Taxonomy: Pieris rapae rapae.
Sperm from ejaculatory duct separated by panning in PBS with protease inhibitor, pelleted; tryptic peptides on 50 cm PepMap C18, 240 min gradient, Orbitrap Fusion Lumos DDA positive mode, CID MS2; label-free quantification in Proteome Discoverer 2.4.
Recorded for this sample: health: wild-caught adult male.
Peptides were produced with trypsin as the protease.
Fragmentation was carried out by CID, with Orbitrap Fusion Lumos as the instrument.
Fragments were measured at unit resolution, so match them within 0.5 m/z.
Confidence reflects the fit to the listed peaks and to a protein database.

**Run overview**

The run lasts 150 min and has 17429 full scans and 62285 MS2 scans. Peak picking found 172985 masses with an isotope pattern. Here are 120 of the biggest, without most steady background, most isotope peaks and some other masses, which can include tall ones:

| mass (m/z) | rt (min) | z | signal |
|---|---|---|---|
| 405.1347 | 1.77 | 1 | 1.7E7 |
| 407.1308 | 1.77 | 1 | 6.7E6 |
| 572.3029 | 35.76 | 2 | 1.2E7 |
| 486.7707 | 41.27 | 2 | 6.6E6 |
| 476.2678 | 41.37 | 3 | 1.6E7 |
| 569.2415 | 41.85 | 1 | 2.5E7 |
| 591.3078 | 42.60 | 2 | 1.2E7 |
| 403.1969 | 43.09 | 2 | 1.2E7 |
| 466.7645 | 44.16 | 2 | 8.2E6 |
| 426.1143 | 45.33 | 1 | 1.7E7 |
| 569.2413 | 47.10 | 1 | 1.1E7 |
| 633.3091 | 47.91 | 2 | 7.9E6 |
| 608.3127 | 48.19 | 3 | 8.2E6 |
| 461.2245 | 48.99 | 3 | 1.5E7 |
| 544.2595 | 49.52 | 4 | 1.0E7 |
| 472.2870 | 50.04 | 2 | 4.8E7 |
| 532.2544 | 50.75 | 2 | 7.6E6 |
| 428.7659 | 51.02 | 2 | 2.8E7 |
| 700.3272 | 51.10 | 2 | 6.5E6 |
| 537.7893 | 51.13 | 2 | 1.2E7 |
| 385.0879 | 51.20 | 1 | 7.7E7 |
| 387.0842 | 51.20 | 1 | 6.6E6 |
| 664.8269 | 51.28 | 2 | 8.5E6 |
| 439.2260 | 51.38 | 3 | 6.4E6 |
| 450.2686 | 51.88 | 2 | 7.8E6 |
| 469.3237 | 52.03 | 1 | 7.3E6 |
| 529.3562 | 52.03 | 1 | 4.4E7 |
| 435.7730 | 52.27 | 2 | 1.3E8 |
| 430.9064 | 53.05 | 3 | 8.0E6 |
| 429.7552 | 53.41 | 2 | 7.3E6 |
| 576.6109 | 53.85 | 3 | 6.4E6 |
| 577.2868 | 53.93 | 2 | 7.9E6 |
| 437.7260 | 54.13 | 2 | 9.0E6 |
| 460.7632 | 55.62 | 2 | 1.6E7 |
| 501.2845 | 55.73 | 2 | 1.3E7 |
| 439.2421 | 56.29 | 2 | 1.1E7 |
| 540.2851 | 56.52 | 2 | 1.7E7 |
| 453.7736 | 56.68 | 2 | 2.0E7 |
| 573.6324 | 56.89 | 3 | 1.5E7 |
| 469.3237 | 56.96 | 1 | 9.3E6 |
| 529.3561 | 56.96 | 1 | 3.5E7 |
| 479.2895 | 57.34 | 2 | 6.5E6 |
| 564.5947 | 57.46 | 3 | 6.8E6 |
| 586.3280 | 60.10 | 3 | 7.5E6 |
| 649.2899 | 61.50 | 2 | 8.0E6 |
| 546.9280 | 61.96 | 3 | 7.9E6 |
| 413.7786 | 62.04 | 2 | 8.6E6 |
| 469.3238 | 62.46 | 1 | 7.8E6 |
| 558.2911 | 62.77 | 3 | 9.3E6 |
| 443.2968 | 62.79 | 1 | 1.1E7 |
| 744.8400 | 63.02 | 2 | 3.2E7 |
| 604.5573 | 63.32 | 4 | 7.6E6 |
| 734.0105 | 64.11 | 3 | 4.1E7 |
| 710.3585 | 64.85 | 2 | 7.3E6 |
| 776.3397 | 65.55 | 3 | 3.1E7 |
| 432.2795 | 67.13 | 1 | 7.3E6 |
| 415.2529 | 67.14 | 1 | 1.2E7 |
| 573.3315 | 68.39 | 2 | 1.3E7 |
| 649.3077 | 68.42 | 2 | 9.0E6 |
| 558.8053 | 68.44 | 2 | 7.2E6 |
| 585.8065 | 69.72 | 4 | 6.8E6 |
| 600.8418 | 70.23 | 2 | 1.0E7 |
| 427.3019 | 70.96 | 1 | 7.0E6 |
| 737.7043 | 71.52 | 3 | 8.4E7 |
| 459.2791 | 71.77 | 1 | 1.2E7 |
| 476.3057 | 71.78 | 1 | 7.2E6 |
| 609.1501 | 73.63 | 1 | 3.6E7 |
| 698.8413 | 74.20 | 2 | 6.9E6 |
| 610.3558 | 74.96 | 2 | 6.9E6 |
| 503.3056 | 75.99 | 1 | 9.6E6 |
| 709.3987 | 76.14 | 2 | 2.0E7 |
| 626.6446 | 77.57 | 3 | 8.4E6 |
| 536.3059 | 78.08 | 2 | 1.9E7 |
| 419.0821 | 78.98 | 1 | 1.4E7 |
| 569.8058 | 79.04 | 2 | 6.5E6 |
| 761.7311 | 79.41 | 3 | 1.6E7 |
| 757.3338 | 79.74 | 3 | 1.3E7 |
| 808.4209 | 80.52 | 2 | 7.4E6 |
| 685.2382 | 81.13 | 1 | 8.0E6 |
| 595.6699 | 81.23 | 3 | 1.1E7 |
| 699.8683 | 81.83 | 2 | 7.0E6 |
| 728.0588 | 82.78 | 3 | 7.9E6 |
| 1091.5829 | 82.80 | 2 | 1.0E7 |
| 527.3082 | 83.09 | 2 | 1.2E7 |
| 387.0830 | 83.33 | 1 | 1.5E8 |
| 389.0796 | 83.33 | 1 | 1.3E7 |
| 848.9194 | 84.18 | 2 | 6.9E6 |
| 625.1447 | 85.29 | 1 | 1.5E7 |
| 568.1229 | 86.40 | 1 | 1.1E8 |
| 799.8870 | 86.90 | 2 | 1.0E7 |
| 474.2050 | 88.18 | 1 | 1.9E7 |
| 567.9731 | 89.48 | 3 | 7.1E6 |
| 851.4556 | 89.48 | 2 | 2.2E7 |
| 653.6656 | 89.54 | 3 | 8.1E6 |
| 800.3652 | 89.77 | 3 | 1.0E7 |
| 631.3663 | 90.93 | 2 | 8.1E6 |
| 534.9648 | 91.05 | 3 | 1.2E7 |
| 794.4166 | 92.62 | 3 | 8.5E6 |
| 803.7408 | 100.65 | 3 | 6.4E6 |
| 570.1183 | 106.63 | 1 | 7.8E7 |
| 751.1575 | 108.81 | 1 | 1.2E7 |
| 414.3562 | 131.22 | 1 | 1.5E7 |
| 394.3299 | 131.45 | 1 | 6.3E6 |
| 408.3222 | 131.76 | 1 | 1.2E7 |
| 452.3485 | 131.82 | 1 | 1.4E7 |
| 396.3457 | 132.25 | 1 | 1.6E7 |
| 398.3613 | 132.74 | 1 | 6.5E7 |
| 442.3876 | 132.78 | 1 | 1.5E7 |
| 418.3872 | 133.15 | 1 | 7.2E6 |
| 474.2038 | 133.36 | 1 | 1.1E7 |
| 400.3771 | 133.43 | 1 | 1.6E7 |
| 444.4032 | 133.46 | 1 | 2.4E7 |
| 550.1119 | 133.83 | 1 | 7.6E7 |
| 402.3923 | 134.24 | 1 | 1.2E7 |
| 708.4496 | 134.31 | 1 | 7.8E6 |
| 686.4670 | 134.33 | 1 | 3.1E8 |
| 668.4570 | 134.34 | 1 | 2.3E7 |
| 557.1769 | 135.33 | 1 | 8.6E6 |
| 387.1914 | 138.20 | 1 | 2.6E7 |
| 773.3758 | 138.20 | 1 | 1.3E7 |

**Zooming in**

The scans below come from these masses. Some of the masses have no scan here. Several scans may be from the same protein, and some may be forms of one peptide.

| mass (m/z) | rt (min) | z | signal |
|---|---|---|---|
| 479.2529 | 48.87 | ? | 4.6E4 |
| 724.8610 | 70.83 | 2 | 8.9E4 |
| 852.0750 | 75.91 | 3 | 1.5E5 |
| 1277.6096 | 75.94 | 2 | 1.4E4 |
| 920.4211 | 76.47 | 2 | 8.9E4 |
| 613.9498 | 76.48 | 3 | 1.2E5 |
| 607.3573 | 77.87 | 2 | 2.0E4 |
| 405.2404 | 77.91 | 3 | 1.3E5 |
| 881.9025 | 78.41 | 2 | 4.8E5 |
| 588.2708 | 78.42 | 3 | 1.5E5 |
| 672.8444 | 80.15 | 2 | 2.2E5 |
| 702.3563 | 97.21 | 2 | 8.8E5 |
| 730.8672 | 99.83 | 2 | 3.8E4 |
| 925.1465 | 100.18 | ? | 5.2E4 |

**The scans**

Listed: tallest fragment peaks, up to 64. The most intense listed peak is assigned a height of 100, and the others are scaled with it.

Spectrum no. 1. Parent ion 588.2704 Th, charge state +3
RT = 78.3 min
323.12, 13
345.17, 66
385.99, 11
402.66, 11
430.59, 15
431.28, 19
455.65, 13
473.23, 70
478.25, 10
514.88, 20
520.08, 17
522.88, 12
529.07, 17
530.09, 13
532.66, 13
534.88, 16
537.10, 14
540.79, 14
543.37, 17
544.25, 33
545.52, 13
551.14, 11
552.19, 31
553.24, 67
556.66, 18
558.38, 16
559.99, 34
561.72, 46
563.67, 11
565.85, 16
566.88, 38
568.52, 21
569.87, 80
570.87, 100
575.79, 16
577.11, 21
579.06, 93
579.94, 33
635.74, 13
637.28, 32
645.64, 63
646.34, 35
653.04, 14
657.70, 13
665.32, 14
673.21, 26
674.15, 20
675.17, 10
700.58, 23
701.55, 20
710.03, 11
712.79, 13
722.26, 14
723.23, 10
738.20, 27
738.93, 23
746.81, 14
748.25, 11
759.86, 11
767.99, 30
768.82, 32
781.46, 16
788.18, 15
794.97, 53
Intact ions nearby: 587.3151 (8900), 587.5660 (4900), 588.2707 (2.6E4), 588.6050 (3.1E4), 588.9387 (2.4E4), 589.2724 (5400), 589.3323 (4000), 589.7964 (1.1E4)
Candidate peptides:
  C(+57.02)VNWLDDC(+57.02)NLQGIR	0.90
Source protein: Uncharacterized protein (PMACD_LOCUS466, A0A821LA79, Pieris macdunnoughi)
Marked peaks:
345.17 y(3)
430.59 y(7)++
473.23 y(4)
559.99 b(4)
645.64 b(10)++
673.21 b(5)
710.03 b(11)++
788.18 b(6)
794.97 b(13)++

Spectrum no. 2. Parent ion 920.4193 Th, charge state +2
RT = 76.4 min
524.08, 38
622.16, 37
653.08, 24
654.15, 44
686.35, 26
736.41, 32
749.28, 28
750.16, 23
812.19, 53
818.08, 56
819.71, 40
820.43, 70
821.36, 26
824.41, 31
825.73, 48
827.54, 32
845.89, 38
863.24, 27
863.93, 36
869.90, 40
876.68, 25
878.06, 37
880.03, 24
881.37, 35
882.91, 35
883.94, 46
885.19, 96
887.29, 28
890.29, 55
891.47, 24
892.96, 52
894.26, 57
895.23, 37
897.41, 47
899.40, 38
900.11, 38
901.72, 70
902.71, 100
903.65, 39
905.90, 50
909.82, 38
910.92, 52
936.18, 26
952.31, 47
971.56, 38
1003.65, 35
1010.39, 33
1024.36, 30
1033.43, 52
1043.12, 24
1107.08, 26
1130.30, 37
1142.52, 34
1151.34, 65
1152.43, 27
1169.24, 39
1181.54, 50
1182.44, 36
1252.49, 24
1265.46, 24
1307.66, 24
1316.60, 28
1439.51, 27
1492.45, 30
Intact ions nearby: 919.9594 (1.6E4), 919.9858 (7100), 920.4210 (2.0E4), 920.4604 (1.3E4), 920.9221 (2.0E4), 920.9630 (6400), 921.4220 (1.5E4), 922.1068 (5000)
Candidate peptides:
  TVFNNLEQQLEC(+57.02)C(+57.02)GK	0.99
Source protein: Tetraspanin (PIBRA_LOCUS748, A0A9P0WYC8, Pieris brassicae)
Marked peaks:
524.08 y(4)
653.08 y(5)
749.28 y(6)-NH3
820.43 y(13)++
869.90 y(14)++
894.26 y(7)
895.23 y(7) iso1
1151.34 y(9)
1152.43 y(9) iso1
1316.60 b(11)
1492.45 y(12)

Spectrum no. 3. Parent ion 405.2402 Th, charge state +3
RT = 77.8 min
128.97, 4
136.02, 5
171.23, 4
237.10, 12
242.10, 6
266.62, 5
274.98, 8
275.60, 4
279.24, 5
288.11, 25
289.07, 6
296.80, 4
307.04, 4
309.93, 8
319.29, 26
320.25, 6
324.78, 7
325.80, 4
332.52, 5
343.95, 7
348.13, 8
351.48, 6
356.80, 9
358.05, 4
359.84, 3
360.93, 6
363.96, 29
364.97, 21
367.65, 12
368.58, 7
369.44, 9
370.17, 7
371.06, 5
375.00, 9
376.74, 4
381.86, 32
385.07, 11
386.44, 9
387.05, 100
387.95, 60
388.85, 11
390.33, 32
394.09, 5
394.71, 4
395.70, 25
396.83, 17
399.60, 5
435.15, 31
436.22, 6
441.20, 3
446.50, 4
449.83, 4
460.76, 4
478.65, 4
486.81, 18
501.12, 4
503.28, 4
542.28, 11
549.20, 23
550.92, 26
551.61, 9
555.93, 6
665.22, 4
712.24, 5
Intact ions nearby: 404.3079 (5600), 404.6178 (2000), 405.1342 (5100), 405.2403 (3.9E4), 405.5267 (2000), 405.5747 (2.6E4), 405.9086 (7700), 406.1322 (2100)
Candidate peptides:
  IKFLYNFLR	0.99
Source protein: Uncharacterized protein (PMACD_LOCUS466, A0A821LA79, Pieris macdunnoughi)
Marked peaks:
136.02 imm. Y
242.10 b(2)
274.98 y(4)++
288.11 y(2)
356.80 y(5)++
367.65 y(8)+++
390.33 b(6)++
435.15 y(3)
436.22 y(3) iso1
486.81 y(7)++
549.20 y(4)
550.92 y(8)++
665.22 b(5)
712.24 y(5)

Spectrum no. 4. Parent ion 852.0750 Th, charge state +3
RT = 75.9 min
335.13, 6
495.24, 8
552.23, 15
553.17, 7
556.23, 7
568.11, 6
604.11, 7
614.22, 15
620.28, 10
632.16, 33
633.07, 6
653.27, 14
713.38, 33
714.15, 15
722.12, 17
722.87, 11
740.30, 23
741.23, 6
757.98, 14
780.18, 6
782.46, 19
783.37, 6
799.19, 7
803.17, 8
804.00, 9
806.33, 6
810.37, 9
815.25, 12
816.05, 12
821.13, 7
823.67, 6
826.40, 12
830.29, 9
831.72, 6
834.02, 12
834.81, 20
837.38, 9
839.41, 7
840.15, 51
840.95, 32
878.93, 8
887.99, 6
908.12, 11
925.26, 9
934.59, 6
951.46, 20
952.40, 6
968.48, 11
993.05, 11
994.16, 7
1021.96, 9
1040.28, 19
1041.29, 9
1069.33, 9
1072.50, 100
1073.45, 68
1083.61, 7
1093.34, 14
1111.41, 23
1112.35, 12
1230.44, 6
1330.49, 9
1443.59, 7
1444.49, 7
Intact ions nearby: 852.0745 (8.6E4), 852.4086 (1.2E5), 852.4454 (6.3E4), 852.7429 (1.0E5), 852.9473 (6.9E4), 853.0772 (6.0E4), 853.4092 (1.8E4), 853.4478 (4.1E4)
Candidate peptides:
  LGVTGQLLGETC(+57.02)TIADANSTGC(+57.02)STK	0.99
Source protein: Tetraspanin (PIBRA_LOCUS748, A0A9P0WYC8, Pieris brassicae)
Marked peaks:
335.13 y(3)
495.24 y(4)
552.23 y(5)
553.17 y(5) iso1
653.27 y(6)
713.38 b(14)-H2O++
722.87 b(14)++
740.30 y(7)
741.23 y(7) iso1
757.98 b(15)++
782.46 b(8)
783.37 b(8) iso1
806.33 b(16)-H2O++
815.25 b(16)++
837.38 y(8)-NH3
839.41 b(9)
908.12 b(18)++
925.26 y(9)
934.59 y(18)-H2O++
951.46 b(19)++ or b(10)-NH3
968.48 b(10)
993.05 b(20)-H2O++
1040.28 y(10)
1041.29 y(10) iso1
1083.61 y(21)-H2O++
1093.34 y(11)-H2O
1111.41 y(11)
1112.35 y(11) iso1
1443.59 b(14)
1444.49 b(14) iso1

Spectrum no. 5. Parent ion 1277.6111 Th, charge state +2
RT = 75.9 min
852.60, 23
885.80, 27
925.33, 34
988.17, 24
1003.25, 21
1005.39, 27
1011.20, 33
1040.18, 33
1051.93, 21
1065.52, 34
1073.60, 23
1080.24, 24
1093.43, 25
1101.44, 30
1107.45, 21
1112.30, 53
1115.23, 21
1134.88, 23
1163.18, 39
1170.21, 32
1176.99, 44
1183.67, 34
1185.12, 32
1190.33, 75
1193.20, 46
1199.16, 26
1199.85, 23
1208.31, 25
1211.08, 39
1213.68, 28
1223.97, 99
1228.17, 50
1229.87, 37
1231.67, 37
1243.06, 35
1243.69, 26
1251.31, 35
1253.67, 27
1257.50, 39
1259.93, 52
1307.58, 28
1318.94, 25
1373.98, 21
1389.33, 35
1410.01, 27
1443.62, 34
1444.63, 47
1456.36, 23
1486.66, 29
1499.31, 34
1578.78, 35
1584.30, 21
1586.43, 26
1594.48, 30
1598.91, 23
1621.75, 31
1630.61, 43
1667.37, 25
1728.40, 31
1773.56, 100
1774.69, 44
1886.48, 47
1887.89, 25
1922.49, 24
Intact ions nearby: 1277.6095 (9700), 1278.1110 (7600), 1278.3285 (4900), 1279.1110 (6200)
Same neutral mass as scan 4, at another charge and at about the same time. The peaks in common include scan 4's b(14), y(9) and y(10).
Candidate peptides:
  LGVTGQLLGETC(+57.02)TIADANSTGC(+57.02)STK	0.60
  something else	0.40
Source protein: Tetraspanin (PIBRA_LOCUS748, A0A9P0WYC8, Pieris brassicae), if the peptide is right
Marked peaks:
925.33 y(9)
1040.18 y(10)
1093.43 y(11)-H2O
1307.58 y(13)-H2O
1443.62 b(14)

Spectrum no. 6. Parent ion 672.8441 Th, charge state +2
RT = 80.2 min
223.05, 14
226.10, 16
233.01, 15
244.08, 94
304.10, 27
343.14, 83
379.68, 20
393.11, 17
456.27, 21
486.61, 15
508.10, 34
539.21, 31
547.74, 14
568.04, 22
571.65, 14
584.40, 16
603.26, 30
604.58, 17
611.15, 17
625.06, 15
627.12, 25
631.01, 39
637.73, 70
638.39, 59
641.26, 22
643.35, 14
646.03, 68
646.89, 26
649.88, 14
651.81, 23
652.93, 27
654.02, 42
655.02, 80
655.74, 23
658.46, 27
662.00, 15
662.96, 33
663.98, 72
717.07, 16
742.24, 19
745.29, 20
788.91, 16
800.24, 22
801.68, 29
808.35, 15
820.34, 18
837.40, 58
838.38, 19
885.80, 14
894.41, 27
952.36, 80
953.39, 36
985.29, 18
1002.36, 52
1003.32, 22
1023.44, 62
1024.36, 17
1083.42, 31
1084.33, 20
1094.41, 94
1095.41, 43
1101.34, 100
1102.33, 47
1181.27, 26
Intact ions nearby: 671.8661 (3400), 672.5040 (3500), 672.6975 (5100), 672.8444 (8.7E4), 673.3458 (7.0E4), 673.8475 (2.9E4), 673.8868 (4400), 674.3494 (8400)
Candidate peptides:
  YSAADYAFLVPK	0.99
Source protein: Tetraspanin (PIBRA_LOCUS748, A0A9P0WYC8, Pieris brassicae)
Marked peaks:
223.05 a(2)
226.10 y(2)-H2O
233.01 b(2)-H2O
244.08 y(2)
304.10 b(3)-H2O
343.14 y(3)
393.11 b(4)
456.27 y(4)
508.10 b(5)
547.74 y(10)++
603.26 y(5)
663.98 parent-H2O++
742.24 b(7)
820.34 y(7)-NH3
837.40 y(7)
838.38 y(7) iso1
952.36 y(8)
953.39 y(8) iso1
1002.36 b(9)
1003.32 b(9) iso1
1023.44 y(9)
1024.36 y(9) iso1
1083.42 b(10)-H2O
1084.33 b(10)-H2O iso1
1094.41 y(10)
1095.41 y(10) iso1
1101.34 b(10)
1102.33 b(10) iso1

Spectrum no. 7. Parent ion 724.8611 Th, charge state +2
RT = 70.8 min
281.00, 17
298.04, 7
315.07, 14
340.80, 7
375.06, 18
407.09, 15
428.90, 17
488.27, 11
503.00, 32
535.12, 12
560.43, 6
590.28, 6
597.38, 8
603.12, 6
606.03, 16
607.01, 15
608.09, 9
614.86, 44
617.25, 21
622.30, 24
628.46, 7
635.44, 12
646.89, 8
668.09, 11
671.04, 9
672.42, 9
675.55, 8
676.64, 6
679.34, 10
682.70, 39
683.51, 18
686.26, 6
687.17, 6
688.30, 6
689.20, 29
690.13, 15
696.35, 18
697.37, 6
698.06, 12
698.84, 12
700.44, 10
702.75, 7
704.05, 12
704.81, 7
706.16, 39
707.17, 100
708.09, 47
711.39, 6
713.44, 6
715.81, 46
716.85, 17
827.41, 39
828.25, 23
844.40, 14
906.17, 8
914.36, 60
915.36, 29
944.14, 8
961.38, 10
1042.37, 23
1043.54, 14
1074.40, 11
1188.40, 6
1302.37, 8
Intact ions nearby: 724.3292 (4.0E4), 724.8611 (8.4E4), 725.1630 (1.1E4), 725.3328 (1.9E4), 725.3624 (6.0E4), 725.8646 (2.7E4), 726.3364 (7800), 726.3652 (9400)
Candidate peptides:
  GYWQSPLELNNK	0.99
Source protein: Uncharacterized protein (PIBRA_LOCUS10406, A0A9P0TRU0, Pieris brassicae)
Marked peaks:
375.06 y(3)
407.09 b(3)
488.27 y(4)
535.12 b(4)
614.86 y(10)++
617.25 y(5)
622.30 b(5)
696.35 y(11)++
713.44 y(6)-NH3
715.81 parent-H2O++
827.41 y(7)
828.25 y(7) iso1
914.36 y(8)
915.36 y(8) iso1
961.38 b(8)
1042.37 y(9)
1043.54 y(9) iso1
1074.40 b(9)
1188.40 b(10)
1302.37 b(11)

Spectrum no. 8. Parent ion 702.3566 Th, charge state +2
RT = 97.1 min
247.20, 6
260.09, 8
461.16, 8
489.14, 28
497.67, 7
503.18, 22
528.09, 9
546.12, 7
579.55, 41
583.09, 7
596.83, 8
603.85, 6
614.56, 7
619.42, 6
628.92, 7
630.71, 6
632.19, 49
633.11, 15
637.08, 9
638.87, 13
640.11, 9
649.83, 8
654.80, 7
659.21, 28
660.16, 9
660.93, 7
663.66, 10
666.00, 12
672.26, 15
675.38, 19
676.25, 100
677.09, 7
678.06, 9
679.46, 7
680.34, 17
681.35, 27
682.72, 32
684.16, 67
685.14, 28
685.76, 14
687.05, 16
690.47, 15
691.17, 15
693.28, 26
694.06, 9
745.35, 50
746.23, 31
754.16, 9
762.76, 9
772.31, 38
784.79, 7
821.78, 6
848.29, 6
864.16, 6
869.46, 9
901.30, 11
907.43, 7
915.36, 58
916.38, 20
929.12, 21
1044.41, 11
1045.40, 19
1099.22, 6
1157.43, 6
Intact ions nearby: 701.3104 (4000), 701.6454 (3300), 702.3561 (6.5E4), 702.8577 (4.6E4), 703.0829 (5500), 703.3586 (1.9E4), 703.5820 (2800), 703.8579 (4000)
Candidate peptides:
  MDLEGLIENELK	0.99
Source protein: Uncharacterized protein (PMACD_LOCUS466, A0A821LA79, Pieris macdunnoughi)
Marked peaks:
260.09 y(2)
461.16 a(4)
489.14 b(4)
503.18 y(4)
528.09 b(5)-H2O
546.12 b(5)
579.55 y(10)++
632.19 y(5)
633.11 y(5) iso1
659.21 b(6)
660.16 b(6) iso1
693.28 parent-H2O++
745.35 y(6)
746.23 y(6) iso1
772.31 b(7)
901.30 b(8)
915.36 y(8)
916.38 y(8) iso1
1044.41 y(9)
1157.43 y(10)

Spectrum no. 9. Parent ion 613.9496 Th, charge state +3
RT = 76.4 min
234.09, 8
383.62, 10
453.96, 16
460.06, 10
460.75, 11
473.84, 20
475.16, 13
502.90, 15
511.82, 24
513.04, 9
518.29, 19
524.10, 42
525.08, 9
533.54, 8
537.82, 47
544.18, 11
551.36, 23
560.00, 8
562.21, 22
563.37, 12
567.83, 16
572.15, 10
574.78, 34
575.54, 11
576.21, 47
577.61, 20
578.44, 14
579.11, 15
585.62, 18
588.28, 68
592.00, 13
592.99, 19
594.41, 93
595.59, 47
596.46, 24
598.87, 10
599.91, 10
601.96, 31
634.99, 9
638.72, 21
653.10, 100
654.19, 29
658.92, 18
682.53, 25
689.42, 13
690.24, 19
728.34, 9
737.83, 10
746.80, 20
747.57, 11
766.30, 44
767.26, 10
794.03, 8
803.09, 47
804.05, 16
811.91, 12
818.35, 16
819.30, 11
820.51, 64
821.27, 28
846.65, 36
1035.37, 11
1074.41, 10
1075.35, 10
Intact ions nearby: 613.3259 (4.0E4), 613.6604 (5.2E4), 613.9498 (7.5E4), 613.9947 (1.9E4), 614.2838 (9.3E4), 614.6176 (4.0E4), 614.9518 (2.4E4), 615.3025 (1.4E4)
Same neutral mass as scan 2, in a different charge state and at about the same time. Recurring here: scan 2's y(4), y(5) and y(13)++.
Candidate peptides:
  TVFNNLEQQLEC(+57.02)C(+57.02)GK	0.99
Source protein: Tetraspanin (PIBRA_LOCUS748, A0A9P0WYC8, Pieris brassicae)
Marked peaks:
383.62 y(6)++
473.84 b(8)++
511.82 y(8)++
524.10 y(4)
525.08 y(4) iso1
537.82 b(9)++
576.21 b(5) or y(9)++
594.41 b(10)++
653.10 y(5)
654.19 y(5) iso1
658.92 b(11)++
689.42 b(6)
690.24 y(11)++
746.80 y(12)++
766.30 y(6)
767.26 y(6) iso1
818.35 b(7)
820.51 y(13)++
1074.41 b(9)

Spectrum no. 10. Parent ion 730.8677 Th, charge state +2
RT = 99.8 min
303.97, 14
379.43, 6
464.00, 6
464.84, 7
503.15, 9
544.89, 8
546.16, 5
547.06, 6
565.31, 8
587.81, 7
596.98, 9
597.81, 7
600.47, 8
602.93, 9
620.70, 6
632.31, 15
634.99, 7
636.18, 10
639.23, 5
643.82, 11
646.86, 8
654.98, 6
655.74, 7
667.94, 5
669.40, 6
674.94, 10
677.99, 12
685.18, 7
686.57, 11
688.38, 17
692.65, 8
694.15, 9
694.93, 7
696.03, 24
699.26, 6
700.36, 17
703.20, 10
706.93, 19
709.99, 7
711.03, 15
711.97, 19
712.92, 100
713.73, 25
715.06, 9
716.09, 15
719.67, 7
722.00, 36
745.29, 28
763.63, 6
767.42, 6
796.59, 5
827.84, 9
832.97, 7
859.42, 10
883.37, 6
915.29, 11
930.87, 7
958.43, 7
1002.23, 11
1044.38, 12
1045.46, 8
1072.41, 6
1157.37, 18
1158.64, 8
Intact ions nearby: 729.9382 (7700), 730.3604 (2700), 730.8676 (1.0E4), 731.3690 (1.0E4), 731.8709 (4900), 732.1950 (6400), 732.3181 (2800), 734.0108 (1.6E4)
Relative to scan 8, this peptide measures about 57.02 Da heavier. Shared peaks include scan 8's y(4), y(5), y(6), y(8), y(9) and y(10). Shifted by that mass: that scan's b(4) to 546.16, b(5) to 602.93, b(6) to 716.09, b(8) to 958.43.
Candidate peptides:
  (+57.02)-MDLEGLIENELK	0.75
  something else	0.25
Source protein: Uncharacterized protein (PMACD_LOCUS466, A0A821LA79, Pieris macdunnoughi), if the peptide is right
Marked peaks:
303.97 b(2)
503.15 y(4)
546.16 b(4)
602.93 b(5)
632.31 y(5)
716.09 b(6)
722.00 parent-H2O++
745.29 y(6)
915.29 y(8)
958.43 b(8)
1044.38 y(9)
1045.46 y(9) iso1
1072.41 b(9)
1157.37 y(10)

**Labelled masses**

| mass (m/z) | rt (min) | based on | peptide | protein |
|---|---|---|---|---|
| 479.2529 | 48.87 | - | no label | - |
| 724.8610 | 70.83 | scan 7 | GYWQSPLELNNK | Uncharacterized protein (A0A9P0TRU0) |
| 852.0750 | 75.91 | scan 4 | LGVTGQLLGETC(+57.02)TIADANSTGC(+57.02)STK | Tetraspanin (A0A9P0WYC8) |
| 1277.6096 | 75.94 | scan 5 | LGVTGQLLGETC(+57.02)TIADANSTGC(+57.02)STK (uncertain) | Tetraspanin (A0A9P0WYC8), if the peptide is right |
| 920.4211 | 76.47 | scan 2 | TVFNNLEQQLEC(+57.02)C(+57.02)GK | Tetraspanin (A0A9P0WYC8) |
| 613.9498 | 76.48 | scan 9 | TVFNNLEQQLEC(+57.02)C(+57.02)GK | Tetraspanin (A0A9P0WYC8) |
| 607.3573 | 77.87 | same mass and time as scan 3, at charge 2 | IKFLYNFLR | Uncharacterized protein (A0A821LA79) |
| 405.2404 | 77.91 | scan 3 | IKFLYNFLR | Uncharacterized protein (A0A821LA79) |
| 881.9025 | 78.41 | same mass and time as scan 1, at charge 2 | C(+57.02)VNWLDDC(+57.02)NLQGIR | Uncharacterized protein (A0A821LA79) |
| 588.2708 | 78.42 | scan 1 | C(+57.02)VNWLDDC(+57.02)NLQGIR | Uncharacterized protein (A0A821LA79) |
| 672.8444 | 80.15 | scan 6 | YSAADYAFLVPK | Tetraspanin (A0A9P0WYC8) |
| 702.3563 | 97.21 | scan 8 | MDLEGLIENELK | Uncharacterized protein (A0A821LA79) |
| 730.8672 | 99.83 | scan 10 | (+57.02)-MDLEGLIENELK (uncertain) | Uncharacterized protein (A0A821LA79), if the peptide is right |
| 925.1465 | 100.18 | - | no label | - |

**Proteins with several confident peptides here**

- Scans 1, 3 and 8: 3 peptides of Uncharacterized protein (PMACD_LOCUS466, A0A821LA79, Pieris macdunnoughi). These scans cover residues 69-77, 101-112 and 163-176 of its 188 residues. Scan 10 may belong here too.
- Scans 2, 4, 6 and 9: 3 peptides of Tetraspanin (PIBRA_LOCUS748, A0A9P0WYC8, Pieris brassicae). These scans cover residues 132-158 and 164-188 of its 269 residues. Scan 5 may belong here too.